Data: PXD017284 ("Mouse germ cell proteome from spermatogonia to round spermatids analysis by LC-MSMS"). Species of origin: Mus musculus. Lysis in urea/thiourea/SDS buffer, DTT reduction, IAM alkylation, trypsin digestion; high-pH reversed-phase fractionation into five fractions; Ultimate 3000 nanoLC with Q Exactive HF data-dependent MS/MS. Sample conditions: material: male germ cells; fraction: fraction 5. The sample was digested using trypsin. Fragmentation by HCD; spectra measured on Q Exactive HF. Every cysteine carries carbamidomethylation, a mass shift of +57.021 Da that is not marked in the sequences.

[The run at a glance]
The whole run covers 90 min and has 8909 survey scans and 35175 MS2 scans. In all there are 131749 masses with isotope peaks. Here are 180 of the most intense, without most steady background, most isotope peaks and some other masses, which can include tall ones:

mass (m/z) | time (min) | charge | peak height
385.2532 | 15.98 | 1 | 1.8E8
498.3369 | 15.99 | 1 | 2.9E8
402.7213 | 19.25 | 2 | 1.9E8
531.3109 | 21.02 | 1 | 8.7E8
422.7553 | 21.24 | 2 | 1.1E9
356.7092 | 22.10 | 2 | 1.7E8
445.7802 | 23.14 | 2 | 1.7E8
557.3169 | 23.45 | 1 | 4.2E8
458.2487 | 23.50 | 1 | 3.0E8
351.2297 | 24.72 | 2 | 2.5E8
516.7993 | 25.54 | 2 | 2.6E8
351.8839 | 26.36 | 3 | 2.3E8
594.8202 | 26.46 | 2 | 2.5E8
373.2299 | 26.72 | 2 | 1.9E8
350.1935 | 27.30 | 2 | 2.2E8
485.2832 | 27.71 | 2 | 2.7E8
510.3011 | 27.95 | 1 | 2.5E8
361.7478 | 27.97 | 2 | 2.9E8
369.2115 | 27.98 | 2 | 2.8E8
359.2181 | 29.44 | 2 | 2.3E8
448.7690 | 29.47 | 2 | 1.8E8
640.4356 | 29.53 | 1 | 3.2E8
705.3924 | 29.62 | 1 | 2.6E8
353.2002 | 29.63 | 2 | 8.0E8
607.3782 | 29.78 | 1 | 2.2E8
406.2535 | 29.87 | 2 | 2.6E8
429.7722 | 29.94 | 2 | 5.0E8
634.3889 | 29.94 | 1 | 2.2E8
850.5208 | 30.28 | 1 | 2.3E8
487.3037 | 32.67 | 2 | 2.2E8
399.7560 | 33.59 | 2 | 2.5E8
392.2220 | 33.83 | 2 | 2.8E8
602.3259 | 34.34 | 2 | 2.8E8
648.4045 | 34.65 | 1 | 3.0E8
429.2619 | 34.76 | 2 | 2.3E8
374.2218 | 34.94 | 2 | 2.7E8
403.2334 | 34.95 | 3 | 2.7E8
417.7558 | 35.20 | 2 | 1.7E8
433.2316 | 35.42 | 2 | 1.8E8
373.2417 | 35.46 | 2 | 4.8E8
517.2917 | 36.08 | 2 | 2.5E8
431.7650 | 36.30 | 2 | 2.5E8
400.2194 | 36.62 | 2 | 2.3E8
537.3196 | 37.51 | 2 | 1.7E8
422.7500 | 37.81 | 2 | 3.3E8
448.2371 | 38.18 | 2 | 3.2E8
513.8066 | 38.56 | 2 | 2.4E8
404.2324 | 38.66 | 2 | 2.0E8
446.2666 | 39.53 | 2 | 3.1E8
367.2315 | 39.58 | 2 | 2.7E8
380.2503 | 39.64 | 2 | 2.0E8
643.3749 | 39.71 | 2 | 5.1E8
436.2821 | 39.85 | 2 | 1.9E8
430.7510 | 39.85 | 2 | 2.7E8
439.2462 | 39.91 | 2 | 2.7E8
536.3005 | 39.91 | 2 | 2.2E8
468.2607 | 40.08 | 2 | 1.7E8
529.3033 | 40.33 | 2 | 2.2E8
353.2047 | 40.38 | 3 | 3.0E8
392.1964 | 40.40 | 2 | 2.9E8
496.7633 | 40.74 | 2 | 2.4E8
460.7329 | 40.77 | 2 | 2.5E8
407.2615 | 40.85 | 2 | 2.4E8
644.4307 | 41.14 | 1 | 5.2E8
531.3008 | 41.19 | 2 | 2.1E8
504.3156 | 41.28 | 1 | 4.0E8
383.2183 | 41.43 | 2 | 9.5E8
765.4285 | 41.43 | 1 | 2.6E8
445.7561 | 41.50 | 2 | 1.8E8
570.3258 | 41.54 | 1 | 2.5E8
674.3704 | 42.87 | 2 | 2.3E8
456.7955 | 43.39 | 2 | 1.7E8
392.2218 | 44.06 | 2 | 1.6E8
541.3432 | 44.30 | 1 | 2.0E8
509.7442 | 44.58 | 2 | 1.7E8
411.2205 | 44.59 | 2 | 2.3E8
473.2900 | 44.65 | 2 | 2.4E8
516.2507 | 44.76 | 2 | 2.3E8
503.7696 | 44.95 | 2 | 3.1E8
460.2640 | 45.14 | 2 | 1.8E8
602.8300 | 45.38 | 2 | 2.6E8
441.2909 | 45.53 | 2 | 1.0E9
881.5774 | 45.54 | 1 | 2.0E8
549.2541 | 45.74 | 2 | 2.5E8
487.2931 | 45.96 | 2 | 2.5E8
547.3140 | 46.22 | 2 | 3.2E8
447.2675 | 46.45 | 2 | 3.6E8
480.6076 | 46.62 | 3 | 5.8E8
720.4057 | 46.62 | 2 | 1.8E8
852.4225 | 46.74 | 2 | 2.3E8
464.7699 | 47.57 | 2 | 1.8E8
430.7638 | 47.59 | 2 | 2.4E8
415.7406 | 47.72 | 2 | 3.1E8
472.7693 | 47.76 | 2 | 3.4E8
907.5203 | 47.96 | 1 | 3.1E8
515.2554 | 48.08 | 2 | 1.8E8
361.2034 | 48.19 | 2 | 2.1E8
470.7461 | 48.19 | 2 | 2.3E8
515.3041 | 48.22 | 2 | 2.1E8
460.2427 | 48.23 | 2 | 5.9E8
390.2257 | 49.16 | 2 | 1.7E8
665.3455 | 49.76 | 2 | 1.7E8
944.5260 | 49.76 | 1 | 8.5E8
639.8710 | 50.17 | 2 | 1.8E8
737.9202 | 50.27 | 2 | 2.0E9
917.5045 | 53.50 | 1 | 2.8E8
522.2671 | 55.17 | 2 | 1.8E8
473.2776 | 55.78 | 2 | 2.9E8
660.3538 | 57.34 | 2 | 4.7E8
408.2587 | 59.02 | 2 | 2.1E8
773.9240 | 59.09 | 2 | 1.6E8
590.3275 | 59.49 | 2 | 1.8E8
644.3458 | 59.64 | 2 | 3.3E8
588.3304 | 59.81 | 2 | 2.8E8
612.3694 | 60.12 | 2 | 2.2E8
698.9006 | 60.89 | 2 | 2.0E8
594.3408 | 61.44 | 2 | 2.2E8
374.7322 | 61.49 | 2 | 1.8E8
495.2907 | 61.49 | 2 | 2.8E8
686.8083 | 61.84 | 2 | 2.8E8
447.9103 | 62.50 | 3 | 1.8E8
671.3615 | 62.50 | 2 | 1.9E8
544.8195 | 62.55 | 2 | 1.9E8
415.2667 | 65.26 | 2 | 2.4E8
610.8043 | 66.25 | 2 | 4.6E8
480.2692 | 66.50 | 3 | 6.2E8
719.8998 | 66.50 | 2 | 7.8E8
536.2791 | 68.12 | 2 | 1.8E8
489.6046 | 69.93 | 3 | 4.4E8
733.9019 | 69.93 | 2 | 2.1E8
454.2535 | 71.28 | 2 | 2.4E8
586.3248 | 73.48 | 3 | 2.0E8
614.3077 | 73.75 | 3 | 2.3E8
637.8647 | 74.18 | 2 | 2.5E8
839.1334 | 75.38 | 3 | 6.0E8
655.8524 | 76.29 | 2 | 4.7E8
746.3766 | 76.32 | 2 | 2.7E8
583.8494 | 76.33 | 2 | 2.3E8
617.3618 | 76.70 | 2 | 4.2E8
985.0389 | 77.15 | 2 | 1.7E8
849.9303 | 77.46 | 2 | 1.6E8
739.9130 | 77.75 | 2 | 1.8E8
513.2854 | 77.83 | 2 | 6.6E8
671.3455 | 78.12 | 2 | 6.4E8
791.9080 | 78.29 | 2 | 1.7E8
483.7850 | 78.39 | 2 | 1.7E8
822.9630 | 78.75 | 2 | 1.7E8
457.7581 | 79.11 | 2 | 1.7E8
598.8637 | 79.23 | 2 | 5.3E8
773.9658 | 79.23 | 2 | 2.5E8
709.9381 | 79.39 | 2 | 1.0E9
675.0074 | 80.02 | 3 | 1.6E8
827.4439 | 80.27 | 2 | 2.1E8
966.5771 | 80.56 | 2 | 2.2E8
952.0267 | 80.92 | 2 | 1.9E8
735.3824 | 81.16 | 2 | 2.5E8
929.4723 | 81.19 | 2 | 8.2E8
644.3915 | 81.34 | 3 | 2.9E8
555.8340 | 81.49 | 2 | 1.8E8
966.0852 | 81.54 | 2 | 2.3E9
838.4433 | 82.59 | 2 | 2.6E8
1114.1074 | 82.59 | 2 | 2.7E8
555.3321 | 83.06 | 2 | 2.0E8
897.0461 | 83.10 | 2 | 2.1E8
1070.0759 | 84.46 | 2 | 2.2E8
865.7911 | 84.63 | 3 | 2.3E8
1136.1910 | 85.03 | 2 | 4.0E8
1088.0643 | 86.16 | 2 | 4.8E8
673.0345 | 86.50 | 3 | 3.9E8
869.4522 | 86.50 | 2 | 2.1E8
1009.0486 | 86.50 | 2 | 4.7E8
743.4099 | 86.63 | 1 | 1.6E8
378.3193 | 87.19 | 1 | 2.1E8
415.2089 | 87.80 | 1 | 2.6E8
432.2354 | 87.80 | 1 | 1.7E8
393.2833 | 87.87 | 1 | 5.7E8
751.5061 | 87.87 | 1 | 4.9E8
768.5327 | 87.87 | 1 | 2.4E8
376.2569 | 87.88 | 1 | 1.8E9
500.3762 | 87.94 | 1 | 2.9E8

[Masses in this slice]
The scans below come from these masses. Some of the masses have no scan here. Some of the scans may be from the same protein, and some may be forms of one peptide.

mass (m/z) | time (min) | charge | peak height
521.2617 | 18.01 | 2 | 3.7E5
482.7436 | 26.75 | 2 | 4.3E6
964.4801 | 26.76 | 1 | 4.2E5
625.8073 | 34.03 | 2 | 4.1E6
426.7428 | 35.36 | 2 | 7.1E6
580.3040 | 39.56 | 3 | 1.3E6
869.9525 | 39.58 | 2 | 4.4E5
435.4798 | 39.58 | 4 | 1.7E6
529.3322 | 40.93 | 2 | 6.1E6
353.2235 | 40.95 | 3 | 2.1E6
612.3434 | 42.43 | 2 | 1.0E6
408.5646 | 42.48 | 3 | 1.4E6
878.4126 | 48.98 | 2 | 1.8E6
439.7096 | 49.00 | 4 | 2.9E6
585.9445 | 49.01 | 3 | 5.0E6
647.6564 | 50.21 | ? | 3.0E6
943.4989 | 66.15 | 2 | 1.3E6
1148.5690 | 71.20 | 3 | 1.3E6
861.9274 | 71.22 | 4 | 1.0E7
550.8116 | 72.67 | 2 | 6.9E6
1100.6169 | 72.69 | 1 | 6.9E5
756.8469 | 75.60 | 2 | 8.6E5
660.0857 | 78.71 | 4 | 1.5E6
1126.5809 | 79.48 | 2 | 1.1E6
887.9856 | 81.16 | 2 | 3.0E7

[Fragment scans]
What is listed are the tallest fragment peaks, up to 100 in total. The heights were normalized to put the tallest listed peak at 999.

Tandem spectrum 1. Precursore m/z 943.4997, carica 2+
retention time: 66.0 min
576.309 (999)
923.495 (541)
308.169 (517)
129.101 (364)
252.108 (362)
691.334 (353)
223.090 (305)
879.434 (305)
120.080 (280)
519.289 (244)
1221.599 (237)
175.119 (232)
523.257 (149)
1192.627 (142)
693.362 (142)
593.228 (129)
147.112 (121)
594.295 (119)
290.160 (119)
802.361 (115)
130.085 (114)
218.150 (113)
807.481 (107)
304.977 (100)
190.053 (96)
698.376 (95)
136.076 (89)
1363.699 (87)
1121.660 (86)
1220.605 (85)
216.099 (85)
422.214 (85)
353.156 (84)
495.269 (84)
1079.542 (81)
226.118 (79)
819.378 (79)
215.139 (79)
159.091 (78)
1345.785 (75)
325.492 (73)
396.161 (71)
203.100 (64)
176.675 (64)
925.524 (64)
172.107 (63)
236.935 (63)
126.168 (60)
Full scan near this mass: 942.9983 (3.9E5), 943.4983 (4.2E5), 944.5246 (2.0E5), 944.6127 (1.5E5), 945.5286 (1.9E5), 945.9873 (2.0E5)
Assignments:
mz,ion
576.309,y6
308.169,b3
129.101,y1-H2O
252.108,internal HN
691.334,y7
120.080,Imm-F
519.289,y5
523.257,b5
1192.627,y11
693.362,b7
147.112,y1
594.295,b6
290.160,b3-H2O
802.361,y8-NH3
130.085,y1-NH3
218.150,y2
422.214,b4
353.156,internal HNT
1079.542,y10
Suggested sequence: AVHNTAVLFLQN[Deamidated]GPGFAK at M+1
Probability: 90%

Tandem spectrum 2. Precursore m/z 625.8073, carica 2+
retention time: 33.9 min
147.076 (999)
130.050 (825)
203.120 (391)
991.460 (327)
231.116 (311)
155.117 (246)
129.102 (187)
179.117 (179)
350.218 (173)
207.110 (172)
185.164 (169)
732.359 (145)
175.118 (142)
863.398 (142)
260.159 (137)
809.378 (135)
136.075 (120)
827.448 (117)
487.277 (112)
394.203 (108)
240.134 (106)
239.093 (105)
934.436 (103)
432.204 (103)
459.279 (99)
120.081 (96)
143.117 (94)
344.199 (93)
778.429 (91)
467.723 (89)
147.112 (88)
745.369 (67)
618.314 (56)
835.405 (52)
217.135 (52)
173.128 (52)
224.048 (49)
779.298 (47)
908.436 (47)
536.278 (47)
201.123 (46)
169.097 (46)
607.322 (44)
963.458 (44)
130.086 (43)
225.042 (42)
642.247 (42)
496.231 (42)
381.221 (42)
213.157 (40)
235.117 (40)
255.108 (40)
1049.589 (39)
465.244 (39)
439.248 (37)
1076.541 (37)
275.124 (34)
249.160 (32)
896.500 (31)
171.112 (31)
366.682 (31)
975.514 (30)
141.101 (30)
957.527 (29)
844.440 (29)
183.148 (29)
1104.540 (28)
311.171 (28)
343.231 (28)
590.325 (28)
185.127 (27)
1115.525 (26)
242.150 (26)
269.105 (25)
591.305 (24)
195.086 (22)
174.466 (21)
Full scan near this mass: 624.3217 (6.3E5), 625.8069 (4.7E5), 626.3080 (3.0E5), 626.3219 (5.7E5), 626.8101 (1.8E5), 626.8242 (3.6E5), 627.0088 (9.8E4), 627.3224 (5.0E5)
Assignments:
mz,ion
147.076,y1
130.050,y1-NH3
991.460,b10
350.218,b3
185.164,a2
732.359,b7
863.398,b8
260.159,y2
487.277,b4
934.436,b9
432.204,b8++
459.279,a4
143.117,internal GL-CO
467.723,b9++
618.314,b5
835.405,a8
963.458,a10
496.231,b10++
213.157,b2
1076.541,a11
275.124,internal HH
171.112,internal GL
366.682,b7++
1104.540,b11
590.325,a5
242.150,y2-H2O
269.105,internal HM
Suggested sequence: VLHHMGGMAGLQ
Probability: 99%

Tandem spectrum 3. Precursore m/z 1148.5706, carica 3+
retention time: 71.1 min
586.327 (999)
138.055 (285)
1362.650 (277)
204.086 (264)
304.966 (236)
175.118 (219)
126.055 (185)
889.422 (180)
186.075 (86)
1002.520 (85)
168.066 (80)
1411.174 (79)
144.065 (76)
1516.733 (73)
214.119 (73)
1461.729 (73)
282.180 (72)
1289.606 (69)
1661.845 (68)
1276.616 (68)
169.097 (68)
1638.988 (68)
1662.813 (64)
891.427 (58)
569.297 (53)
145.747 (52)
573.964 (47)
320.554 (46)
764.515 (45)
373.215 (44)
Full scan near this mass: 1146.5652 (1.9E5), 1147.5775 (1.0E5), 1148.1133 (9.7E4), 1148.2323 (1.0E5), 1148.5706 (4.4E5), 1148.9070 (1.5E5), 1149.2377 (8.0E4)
Assignments:
mz,ion
586.327,y5
1362.650,y12
175.118,y1
1002.520,y9
1516.733,b15
1461.729,y13
1289.606,b12
1661.845,y15
169.097,internal PA
891.427,b17++
569.297,y5-NH3
Suggested sequence: SSTFLSHSLSNQAGVHQSLVSSWLSTDPAKDR at M+1
Probability: 90%

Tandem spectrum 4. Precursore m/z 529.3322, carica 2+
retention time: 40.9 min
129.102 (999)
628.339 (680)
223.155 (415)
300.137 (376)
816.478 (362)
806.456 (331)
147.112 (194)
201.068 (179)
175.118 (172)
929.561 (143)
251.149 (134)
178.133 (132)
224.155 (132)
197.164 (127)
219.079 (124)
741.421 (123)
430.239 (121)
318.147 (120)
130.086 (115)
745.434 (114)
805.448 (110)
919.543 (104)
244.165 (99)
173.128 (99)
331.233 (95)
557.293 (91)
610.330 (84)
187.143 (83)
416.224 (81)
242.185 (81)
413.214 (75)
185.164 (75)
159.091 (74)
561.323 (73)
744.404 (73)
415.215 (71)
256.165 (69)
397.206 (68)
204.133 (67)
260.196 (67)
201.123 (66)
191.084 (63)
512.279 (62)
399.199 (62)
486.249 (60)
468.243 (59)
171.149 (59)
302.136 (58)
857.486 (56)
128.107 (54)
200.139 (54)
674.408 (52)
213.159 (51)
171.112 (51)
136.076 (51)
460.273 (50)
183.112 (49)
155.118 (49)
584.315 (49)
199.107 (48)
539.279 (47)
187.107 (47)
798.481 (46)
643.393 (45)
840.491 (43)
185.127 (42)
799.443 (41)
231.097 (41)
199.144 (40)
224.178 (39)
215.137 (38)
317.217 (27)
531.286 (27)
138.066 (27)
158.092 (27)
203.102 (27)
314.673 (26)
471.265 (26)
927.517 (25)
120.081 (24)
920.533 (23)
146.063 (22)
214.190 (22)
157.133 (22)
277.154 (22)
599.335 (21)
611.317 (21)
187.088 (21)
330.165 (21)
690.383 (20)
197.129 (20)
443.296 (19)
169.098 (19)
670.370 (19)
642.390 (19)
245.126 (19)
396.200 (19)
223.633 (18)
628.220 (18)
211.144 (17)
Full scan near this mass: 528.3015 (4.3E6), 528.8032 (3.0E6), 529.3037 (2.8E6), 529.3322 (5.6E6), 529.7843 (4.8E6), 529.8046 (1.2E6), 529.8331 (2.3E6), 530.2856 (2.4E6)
Assignments:
mz,ion
129.102,y1-H2O
816.478,y8
147.112,y1
929.561,y9
130.086,y1-NH3
745.434,y7
331.233,y3
242.185,b2
561.323,y5
260.196,y2
674.408,y6
460.273,y4
799.443,y8-NH3
224.178,b2-H2O
214.190,a2
Suggested sequence: KLAALTEALK
Probability: 99%
Likely interfering peptide: MSVLPTPASR (2+), giving y1 175.118, b2 219.079, b3 318.147, y4 430.239, y5 531.286, y6 628.339, y7 741.421, y8 840.491, y9 927.517

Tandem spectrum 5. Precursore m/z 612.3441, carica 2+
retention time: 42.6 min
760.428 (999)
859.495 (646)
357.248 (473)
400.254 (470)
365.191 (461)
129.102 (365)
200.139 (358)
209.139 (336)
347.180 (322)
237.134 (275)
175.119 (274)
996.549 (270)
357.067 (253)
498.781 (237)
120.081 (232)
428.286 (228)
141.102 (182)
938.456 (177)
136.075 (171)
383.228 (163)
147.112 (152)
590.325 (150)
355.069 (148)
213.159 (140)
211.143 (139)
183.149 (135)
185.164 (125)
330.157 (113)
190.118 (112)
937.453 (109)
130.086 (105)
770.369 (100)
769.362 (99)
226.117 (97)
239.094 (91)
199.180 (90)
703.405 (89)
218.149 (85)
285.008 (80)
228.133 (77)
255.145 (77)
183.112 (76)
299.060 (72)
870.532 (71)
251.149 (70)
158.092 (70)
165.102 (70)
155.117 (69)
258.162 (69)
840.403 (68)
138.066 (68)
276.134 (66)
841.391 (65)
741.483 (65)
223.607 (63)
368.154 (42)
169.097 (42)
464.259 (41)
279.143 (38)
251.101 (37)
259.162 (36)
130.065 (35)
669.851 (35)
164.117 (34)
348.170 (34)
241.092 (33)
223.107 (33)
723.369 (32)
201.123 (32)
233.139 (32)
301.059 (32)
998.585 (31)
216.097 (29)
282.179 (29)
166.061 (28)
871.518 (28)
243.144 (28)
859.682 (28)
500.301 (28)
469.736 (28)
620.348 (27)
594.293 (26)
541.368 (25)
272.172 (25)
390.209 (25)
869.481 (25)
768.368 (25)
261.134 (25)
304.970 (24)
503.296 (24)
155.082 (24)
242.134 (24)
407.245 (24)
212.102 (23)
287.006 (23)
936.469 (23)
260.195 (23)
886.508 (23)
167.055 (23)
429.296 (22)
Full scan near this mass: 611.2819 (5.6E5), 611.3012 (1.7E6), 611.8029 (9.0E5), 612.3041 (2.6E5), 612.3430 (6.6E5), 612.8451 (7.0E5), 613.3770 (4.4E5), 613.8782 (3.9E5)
Assignments:
mz,ion
760.428,y7
859.495,y8
365.191,b3
200.139,a2
347.180,b3-H2O
175.119,y1
996.549,y9
498.781,y9++
590.325,y5
703.405,y6
228.133,b2
158.092,y1-NH3
464.259,b4
348.170,b3-NH3
390.209,y3
503.296,y4
Suggested sequence: NIHVGLSLSQR
Probability: 99%

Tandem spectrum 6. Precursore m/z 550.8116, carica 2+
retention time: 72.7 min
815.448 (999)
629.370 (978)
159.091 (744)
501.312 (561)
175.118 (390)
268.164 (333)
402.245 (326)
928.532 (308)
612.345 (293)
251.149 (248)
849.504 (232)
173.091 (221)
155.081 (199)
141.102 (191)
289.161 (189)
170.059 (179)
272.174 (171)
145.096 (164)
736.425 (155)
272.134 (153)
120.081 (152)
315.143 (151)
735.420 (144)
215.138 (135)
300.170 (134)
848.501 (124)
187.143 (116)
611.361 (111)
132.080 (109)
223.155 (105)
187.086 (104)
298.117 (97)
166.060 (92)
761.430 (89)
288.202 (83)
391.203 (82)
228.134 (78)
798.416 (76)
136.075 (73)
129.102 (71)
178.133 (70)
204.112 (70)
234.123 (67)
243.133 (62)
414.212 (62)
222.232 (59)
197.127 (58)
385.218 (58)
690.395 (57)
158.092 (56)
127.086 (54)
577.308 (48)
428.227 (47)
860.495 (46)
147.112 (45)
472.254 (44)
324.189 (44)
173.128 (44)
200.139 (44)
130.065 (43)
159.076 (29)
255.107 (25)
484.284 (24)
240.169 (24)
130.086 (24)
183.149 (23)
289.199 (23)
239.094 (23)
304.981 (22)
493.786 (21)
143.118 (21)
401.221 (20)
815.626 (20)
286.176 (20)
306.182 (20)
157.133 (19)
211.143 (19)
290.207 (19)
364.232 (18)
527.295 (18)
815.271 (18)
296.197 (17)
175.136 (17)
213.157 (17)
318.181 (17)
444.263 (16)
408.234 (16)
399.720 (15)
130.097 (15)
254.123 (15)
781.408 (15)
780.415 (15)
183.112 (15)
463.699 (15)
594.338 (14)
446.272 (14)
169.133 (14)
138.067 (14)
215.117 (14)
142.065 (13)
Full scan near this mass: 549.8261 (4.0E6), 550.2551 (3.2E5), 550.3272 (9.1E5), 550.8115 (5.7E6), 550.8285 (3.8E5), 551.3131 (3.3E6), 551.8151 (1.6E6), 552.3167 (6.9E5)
Assignments:
mz,ion
815.448,y6
629.370,y5
159.091,Imm-W
501.312,y4
175.118,y1
268.164,b3-H2O
402.245,y3
928.532,y7
612.345,y5-NH3
173.091,b2
155.081,b2-H2O
289.161,y2
272.174,internal LW-CO
145.096,a2
272.134,y2-NH3
315.143,internal WQ
215.138,internal TL
300.170,internal LW
187.143,internal TL-CO
228.134,internal QV
798.416,y6-NH3
414.212,internal WQV
197.127,internal TL-H2O
385.218,y3-NH3
158.092,y1-NH3
428.227,internal LWQ
472.254,b4
200.139,internal QV-CO
484.284,y4-NH3
286.176,b3
527.295,internal LWQV
213.157,internal VL
399.720,y6-NH3++
Suggested sequence: ATLWQVLNR
Probability: 99%

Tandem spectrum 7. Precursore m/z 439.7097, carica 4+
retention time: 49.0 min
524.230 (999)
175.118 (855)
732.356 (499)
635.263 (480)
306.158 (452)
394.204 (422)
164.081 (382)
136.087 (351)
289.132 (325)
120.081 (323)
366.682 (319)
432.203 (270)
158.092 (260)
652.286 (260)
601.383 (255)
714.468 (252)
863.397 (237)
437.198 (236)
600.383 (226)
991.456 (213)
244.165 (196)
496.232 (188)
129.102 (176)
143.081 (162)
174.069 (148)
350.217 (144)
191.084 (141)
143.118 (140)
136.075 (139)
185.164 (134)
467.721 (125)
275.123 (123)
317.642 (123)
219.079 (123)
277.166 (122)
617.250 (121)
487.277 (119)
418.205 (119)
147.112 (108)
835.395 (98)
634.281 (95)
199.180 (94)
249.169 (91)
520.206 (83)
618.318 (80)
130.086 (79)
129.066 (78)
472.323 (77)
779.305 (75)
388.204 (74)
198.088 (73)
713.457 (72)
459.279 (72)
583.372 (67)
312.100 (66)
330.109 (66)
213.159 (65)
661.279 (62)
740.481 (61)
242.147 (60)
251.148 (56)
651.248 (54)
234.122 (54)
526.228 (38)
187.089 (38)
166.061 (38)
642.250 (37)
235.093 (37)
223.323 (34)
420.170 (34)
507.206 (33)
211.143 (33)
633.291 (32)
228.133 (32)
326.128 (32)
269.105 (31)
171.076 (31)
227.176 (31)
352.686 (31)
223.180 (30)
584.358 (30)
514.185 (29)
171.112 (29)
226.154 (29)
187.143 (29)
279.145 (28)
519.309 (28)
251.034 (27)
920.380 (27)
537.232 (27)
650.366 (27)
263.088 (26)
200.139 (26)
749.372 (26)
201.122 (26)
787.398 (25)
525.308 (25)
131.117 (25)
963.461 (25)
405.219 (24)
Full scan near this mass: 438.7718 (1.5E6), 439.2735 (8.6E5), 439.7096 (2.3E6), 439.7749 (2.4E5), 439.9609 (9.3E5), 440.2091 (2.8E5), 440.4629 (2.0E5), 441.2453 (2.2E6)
Against scan 2, the neutral mass is about 505.21 Da heavier. Recurring here: scan 2's b5, b7, b7++, b8, b8++, b9++, b10 and b10++. Shifted by that mass: that scan's y1 to 652.286 (y5 here).
Assignments:
mz,ion
524.230,y4
175.118,y1
732.356,b7
635.263,y5-NH3
306.158,y2
289.132,y2-NH3
366.682,b7++
432.203,b8++
158.092,y1-NH3
652.286,y5
863.397,b8
437.198,y3
991.456,b10
496.232,b10++
350.217,b3
191.084,internal SM-CO
143.118,internal GL-CO
185.164,a2
467.721,b9++
275.123,internal HH
317.642,y5-H2O++
219.079,internal SM
487.277,b4
634.281,y5-H2O
618.318,b5
129.066,internal AG
459.279,a4
213.159,b2
242.147,internal LQ
251.148,internal LH
235.093,internal MM-CO
420.170,y3-NH3
507.206,y4-NH3
326.128,internal HMG
269.105,internal HM
171.112,internal GL
263.088,internal MM
963.461,a10
Suggested sequence: VLHHMGGMAGLQSMMR
Probability: 99%

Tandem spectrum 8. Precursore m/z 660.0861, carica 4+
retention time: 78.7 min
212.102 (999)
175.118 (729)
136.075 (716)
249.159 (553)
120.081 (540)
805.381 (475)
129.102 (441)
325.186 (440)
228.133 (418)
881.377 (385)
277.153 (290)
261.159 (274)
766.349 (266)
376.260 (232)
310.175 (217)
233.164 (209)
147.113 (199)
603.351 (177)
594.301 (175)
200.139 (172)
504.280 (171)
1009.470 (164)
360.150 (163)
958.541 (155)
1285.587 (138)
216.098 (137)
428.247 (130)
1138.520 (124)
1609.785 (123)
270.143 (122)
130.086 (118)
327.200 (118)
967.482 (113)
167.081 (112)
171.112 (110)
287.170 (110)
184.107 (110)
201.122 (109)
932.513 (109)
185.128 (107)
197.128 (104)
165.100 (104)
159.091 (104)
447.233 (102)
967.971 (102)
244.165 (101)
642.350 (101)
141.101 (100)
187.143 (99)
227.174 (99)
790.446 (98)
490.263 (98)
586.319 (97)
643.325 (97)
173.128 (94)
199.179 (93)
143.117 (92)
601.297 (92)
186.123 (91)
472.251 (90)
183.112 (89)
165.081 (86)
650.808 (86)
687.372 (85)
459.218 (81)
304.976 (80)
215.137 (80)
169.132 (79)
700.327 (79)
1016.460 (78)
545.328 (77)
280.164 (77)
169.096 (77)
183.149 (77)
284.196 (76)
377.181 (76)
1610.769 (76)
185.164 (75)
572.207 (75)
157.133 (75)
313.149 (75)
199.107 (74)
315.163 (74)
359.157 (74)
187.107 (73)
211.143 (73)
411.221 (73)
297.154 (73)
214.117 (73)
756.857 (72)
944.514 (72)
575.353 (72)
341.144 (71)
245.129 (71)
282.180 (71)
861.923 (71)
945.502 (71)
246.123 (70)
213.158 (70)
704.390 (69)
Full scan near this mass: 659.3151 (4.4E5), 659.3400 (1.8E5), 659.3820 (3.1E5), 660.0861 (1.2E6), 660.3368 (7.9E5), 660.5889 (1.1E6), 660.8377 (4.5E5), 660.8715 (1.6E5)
Assignments:
mz,ion
136.075,Imm-Y
249.159,a2
120.081,Imm-F
805.381,y13++
129.102,y1-H2O
325.186,internal PNL
881.377,y7
277.153,b2
766.349,y6
310.175,y2
147.113,y1
603.351,b5
594.301,y4
504.280,b4
1009.470,y8
1285.587,y10
428.247,internal LNVT
1138.520,y9
130.086,y1-NH3
327.200,internal LNV
967.482,y16++
447.233,y3
586.319,b5-NH3
601.297,internal PNLFE
472.251,internal PNLF
687.372,b6-NH3
313.149,internal TPN
315.163,internal NVT
297.154,internal NVT-H2O
756.857,y12++
575.353,a5
861.923,y14++
704.390,b6
Suggested sequence: YILNVTPNLPNLFEKN[Deamidated]GDFHYK
Probability: 99%

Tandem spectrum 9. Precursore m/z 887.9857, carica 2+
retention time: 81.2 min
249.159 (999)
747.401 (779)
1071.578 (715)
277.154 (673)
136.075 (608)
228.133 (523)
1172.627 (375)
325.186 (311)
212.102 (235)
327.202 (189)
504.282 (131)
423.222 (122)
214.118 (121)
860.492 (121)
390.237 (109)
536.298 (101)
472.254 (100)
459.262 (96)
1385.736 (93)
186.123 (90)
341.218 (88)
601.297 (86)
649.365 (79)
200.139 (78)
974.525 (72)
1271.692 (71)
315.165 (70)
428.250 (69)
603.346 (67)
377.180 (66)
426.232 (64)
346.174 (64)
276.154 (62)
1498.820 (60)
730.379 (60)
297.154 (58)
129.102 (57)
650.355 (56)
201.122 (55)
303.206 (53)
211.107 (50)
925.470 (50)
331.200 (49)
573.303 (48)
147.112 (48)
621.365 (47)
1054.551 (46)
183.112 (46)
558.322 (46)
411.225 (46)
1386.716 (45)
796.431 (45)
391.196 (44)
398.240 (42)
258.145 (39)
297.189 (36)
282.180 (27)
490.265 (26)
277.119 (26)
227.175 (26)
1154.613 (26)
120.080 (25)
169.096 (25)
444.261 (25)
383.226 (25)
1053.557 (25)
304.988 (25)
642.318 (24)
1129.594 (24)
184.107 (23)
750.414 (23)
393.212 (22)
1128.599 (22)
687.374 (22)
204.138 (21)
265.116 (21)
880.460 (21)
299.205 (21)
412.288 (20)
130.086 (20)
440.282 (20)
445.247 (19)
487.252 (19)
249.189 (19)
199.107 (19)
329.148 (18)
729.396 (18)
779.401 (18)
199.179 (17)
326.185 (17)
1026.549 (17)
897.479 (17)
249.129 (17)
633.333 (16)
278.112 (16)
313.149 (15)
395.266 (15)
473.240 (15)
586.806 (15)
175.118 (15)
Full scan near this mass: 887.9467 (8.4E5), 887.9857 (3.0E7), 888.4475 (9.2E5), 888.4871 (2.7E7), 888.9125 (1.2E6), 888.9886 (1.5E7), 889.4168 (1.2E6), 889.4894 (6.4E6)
Relative to scan 8, this peptide measures about 862.36 Da lighter. Shared peaks include that scan's b2, b4, b5 and y1. Moved by the same mass: scan 8's y9 to 276.154 (y2 here), y10 to 423.222 (y3 here).
Assignments:
mz,ion
249.159,a2
747.401,y6
1071.578,y9
277.154,b2
136.075,Imm-Y
228.133,internal LN
1172.627,y10
325.186,internal PNL
212.102,internal PN
327.202,internal LNV
504.282,b4
423.222,y3
214.118,internal NV
860.492,y7
390.237,b3
472.254,internal PNLF
1385.736,y12
186.123,internal NV-CO
341.218,internal ILN
601.297,internal PNLFE
649.365,internal PNLPNL
200.139,internal LN-CO
974.525,y8
1271.692,y11
315.165,internal NVT
428.250,internal LNVT
603.346,b5
426.232,internal TPNL
276.154,y2
1498.820,y13
730.379,y6-NH3
297.154,internal NVT-H2O
129.102,y1-H2O
650.355,y5
201.122,internal VT
147.112,y1
1054.551,y9-NH3
183.112,internal VT-H2O
258.145,y2-H2O
277.119,internal FE
227.175,internal IL
1154.613,y10-H2O
120.080,Imm-F
184.107,internal PN-CO
687.374,b6-NH3
130.086,y1-NH3
440.282,internal ILNV
487.252,b4-NH3
199.107,internal TP
729.396,y6-H2O
199.179,internal IL-CO
897.479,b8-H2O
313.149,internal TPN
Suggested sequence: YILNVTPNLPNLFEK
Probability: 99%

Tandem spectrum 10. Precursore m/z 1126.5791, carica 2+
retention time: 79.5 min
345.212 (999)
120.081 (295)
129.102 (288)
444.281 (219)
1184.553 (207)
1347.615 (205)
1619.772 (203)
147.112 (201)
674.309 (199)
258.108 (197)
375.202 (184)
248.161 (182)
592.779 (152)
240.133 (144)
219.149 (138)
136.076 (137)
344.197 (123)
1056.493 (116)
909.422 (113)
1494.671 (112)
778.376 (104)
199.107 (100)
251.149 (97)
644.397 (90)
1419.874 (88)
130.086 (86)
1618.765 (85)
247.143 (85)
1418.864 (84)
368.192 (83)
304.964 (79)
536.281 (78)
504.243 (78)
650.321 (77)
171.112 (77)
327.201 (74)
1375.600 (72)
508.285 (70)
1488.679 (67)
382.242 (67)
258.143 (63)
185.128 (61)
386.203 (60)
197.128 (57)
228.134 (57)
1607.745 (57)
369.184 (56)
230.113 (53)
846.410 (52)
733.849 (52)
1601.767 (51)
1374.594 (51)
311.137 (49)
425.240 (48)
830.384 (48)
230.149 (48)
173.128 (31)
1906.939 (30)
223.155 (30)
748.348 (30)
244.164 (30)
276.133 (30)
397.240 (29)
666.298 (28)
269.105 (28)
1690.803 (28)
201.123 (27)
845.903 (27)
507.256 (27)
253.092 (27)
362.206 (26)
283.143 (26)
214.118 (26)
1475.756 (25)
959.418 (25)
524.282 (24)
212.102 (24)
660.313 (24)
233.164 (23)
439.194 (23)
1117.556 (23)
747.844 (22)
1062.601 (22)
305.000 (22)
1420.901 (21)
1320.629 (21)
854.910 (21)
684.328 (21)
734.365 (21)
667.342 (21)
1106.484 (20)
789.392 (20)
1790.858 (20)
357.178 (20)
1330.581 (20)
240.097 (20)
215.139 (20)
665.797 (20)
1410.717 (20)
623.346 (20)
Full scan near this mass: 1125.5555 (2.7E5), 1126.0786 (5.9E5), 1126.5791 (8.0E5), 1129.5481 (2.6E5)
Assignments:
mz,ion
345.212,y3
120.081,Imm-F
129.102,y1-H2O
444.281,y4
1184.553,b10
1347.615,b11
147.112,y1
674.309,b11++
248.161,y2
592.779,b10++
136.076,Imm-Y
344.197,internal FIT-H2O
1056.493,b9
909.422,b8
1494.671,b12
778.376,b7
199.107,internal PT
644.397,y6
130.086,y1-NH3
536.281,b5
650.321,b6
171.112,internal AV
327.201,y3-H2O
508.285,a5
185.128,b2
197.128,internal VP
1607.745,b13
846.410,b14-H2O++ isotope
311.137,internal YF
230.149,y2-H2O
173.128,internal TV-CO
1906.939,b16
748.348,b12++ isotope
276.133,internal FQ
666.298,b11-NH3++ isotope
1690.803,b14-H2O
201.123,internal TV
845.903,b14-H2O++
253.092,internal DH
362.206,internal FIT
283.143,internal YF-CO
439.194,internal FQY
1117.556,precursor-NH3++
747.844,b12++
854.910,b14++
1790.858,b15-NH3
1330.581,b11-NH3
215.139,internal IT
665.797,b11-NH3++
Suggested sequence: IAVDHNQMFQYFITVVPTK at M+1
Probability: 99%

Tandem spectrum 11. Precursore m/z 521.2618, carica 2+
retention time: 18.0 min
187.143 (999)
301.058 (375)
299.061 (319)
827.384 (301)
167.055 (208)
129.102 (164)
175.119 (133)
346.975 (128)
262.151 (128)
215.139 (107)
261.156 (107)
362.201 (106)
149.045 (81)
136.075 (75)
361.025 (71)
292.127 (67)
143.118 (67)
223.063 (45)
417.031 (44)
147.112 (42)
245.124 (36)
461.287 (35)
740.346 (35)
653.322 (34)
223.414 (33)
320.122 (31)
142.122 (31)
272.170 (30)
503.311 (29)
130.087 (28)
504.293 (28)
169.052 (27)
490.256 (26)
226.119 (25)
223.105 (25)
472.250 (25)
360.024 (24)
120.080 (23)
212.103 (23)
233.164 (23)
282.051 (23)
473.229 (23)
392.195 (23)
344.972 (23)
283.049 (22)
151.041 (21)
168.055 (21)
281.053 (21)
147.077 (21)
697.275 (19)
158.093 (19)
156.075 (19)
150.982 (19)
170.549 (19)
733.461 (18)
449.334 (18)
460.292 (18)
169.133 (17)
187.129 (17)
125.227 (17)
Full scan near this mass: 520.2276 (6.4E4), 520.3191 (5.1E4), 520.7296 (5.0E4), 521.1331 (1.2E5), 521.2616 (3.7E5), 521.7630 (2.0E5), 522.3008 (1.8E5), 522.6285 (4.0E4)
Assignments:
mz,ion
187.143,a2
827.384,y7
129.102,y1-H2O
215.139,b2
261.156,y2
362.201,y3
136.075,Imm-Y
292.127,internal YQ
147.112,y1
740.346,y6
653.322,y5
130.087,y1-NH3
490.256,y4
472.250,y4-H2O
473.229,y4-NH3
Suggested sequence: TLSSYQTNK
Probability: 99%

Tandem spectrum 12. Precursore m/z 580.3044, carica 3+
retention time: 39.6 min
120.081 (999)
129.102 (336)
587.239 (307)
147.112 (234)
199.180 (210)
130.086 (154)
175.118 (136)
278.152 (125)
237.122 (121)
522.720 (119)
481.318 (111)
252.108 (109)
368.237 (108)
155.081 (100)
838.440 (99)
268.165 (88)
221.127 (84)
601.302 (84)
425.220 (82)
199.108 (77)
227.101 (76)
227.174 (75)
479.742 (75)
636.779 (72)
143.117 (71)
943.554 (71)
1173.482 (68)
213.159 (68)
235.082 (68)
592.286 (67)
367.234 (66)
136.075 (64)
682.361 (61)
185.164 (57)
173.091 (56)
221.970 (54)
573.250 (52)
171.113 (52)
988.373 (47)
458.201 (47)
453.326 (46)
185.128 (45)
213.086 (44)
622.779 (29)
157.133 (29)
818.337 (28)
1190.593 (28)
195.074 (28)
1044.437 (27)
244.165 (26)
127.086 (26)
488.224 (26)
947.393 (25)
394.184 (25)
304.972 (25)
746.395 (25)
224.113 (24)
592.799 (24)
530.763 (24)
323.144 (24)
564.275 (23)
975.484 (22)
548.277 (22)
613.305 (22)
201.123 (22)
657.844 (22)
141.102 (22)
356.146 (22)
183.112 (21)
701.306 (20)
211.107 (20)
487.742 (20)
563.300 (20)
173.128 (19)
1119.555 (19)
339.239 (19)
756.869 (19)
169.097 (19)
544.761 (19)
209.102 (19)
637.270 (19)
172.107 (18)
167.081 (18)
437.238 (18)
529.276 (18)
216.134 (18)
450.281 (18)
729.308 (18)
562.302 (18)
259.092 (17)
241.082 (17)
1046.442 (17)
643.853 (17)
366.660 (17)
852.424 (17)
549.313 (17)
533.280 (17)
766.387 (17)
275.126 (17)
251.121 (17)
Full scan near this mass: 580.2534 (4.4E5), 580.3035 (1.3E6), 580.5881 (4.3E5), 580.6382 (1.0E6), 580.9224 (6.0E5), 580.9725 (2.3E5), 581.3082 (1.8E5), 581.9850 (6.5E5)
Assignments:
mz,ion
120.081,Imm-F
129.102,y1-H2O
147.112,y1
199.180,a2
130.086,y1-NH3
278.152,y2
838.440,y8
601.302,b13++
425.220,y3
227.174,b2
479.742,b10++
682.361,y6
1190.593,y12
394.184,internal NHAA
746.395,b8-H2O
323.144,internal NHA
564.275,b12-NH3++
657.844,b14++
1119.555,y11
756.869,y15++
529.276,b11++
549.313,b5
Suggested sequence: IINHAAGSHGVSGIFMK
Probability: 99%

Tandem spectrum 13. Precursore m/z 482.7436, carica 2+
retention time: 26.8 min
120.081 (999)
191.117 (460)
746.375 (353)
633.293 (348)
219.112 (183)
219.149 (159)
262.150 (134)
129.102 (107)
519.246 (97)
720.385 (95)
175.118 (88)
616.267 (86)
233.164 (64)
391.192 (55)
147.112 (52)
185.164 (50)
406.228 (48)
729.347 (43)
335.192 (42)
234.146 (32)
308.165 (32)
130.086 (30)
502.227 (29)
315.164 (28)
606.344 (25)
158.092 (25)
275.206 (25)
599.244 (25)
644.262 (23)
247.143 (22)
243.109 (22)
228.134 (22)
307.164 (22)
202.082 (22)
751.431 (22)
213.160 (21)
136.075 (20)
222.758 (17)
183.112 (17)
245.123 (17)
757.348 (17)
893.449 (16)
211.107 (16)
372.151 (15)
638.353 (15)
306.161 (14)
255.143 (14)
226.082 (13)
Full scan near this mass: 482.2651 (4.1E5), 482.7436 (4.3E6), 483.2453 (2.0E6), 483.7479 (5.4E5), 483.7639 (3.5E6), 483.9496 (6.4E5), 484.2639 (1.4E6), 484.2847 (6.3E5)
Assignments:
mz,ion
120.081,Imm-F
191.117,a2
746.375,y6
633.293,y5
219.112,b2
262.150,y2
519.246,y4
175.118,y1
616.267,y5-NH3
391.192,y3
729.347,y6-NH3
502.227,y4-NH3
158.092,y1-NH3
243.109,internal NQ
228.134,internal LN
245.123,y2-NH3
893.449,y7
372.151,internal NQE
Suggested sequence: AFLNQESR
Probability: 99%

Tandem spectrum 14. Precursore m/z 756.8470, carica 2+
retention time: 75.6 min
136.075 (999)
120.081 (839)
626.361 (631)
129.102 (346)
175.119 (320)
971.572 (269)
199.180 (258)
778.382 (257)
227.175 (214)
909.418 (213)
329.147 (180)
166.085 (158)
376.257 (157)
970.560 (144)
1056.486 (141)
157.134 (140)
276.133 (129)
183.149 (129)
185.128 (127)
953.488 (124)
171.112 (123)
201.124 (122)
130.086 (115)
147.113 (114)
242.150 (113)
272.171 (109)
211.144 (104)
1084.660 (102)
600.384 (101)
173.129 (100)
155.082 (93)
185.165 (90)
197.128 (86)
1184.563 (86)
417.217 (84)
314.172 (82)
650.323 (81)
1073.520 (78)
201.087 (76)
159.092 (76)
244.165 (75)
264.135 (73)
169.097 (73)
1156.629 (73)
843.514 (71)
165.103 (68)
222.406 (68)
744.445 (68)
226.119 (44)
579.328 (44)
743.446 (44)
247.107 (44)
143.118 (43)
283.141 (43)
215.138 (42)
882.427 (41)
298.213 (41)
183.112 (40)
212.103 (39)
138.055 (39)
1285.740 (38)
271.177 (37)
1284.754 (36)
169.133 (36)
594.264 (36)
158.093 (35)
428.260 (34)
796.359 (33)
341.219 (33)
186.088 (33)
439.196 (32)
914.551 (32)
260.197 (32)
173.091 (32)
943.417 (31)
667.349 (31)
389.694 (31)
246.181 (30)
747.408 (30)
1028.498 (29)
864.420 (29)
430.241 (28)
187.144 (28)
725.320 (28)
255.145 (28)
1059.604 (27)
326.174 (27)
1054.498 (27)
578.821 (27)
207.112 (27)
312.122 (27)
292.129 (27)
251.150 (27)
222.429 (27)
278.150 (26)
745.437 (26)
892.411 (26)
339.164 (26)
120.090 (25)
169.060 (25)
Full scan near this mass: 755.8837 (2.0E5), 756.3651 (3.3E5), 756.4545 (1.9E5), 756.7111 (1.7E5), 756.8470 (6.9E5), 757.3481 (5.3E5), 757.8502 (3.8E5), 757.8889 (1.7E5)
Assignments:
mz,ion
136.075,Imm-Y
120.081,Imm-F
778.382,b7
909.418,b8
329.147,y2
166.085,y1
1056.486,b9
157.134,a2
185.128,b2
1184.563,b10
650.323,b6
439.196,y3-H2O
389.694,b7++
1028.498,a9
Suggested sequence: IAVDHNQMFQYF
Probability: 99%

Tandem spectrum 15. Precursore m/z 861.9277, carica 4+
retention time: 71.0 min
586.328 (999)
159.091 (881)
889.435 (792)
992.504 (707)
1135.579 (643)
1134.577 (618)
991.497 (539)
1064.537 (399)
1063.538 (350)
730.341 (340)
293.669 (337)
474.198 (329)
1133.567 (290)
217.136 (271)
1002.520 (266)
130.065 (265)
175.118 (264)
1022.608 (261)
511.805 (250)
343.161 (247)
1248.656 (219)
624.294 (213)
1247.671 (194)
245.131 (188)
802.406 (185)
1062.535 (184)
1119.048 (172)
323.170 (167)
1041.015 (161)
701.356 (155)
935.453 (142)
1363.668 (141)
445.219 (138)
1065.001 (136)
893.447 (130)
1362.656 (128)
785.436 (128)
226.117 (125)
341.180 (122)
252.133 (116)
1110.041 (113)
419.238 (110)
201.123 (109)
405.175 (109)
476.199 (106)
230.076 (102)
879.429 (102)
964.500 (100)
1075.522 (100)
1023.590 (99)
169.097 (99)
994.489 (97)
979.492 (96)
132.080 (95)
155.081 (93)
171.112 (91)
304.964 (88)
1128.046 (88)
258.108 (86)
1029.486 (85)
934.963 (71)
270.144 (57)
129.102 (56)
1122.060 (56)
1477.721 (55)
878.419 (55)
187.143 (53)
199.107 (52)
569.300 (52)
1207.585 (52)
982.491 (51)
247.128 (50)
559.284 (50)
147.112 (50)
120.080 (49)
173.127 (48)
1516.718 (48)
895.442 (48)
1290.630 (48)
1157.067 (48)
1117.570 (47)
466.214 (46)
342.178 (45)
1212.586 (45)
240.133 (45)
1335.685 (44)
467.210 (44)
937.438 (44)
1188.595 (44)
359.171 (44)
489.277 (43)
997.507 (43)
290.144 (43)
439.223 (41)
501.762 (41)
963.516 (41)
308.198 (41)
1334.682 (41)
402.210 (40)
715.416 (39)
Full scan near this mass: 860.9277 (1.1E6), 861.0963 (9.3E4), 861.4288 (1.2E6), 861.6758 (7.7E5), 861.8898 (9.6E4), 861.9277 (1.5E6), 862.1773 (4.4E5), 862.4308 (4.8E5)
Assignments:
mz,ion
586.328,y5
159.091,Imm-W
889.435,y8
991.497,b19++
293.669,y5++
1002.520,y9
175.118,y1
802.406,y7
1119.048,b22-H2O++
1041.015,b20++
701.356,y6
1363.668,y12 isotope
445.219,y8++
1362.656,y12
405.175,b4-H2O
1075.522,b21-H2O++
1128.046,b22++
258.108,b3-H2O
1029.486,b10-H2O
1477.721,b28++
569.300,y5-NH3
982.491,b19-H2O++
120.080,Imm-F
1516.718,b15
895.442,y16++
342.178,y6-H2O++
1212.586,b23-NH3++
1188.595,y10
489.277,y4
290.144,y2
501.762,y9++
Suggested sequence: SSTFLSHSLSNQAGVHQSLVSSWLSTDPAKDR at M+2
Probability: 90%

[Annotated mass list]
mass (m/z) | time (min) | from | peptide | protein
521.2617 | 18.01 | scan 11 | TLSSYQTNK | Cstb
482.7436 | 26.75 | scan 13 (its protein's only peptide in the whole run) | AFLNQESR | Npm3 (rests on one peptide)
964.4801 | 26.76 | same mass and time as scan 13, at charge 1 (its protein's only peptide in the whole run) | AFLNQESR | Npm3 (rests on one peptide)
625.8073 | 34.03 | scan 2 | VLHHMGGMAGLQ | Srp54
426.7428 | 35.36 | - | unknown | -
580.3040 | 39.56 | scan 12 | IINHAAGSHGVSGIFMK | Ergic2
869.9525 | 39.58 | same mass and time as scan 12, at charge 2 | IINHAAGSHGVSGIFMK | Ergic2
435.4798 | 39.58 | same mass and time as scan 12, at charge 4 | IINHAAGSHGVSGIFMK | Ergic2
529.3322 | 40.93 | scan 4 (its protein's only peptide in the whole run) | KLAALTEALK | Shq1 (rests on one peptide)
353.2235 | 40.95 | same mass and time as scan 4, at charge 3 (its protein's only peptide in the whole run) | KLAALTEALK | Shq1 (rests on one peptide)
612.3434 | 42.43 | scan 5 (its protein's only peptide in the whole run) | NIHVGLSLSQR | H2bw2 (rests on one peptide)
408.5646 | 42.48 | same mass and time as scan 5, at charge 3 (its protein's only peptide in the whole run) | NIHVGLSLSQR | H2bw2 (rests on one peptide)
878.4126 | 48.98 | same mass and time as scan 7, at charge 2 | VLHHMGGMAGLQSMMR | Srp54
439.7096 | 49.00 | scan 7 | VLHHMGGMAGLQSMMR | Srp54
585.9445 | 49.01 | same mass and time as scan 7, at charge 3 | VLHHMGGMAGLQSMMR | Srp54
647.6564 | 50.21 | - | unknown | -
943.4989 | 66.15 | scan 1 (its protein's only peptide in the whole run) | AVHNTAVLFLQN[Deamidated]GPGFAK at M+1 | Pcif1 (rests on one peptide)
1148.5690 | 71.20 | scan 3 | SSTFLSHSLSNQAGVHQSLVSSWLSTDPAKDR at M+1 | Nup43
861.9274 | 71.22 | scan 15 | SSTFLSHSLSNQAGVHQSLVSSWLSTDPAKDR at M+2 | Nup43
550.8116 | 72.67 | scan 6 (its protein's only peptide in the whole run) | ATLWQVLNR | Stra8 (rests on one peptide)
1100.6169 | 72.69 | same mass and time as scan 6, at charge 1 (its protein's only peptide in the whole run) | ATLWQVLNR | Stra8 (rests on one peptide)
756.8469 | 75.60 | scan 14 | IAVDHNQMFQYF | Ergic2
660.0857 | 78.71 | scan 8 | YILNVTPNLPNLFEKN[Deamidated]GDFHYK | Dusp9
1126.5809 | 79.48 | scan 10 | IAVDHNQMFQYFITVVPTK at M+1 | Ergic2
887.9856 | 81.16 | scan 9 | YILNVTPNLPNLFEK | Dusp9

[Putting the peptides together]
- Scans 2 and 7: 2 peptides of Signal recognition particle subunit SRP54 (Srp54, P14576). These scans cover residues 470-485 of its 504 residues.
- Scans 8 and 9: 2 peptides of Dual specificity protein phosphatase (Dusp9, Q7TNL7). These scans cover residues 300-321 of its 452 residues.
- Scans 10, 12 and 14: 3 peptides of Endoplasmic reticulum-Golgi intermediate compartment protein 2 (Ergic2, Q9CR89). These scans cover residues 239-257 and 278-294 of its 377 residues.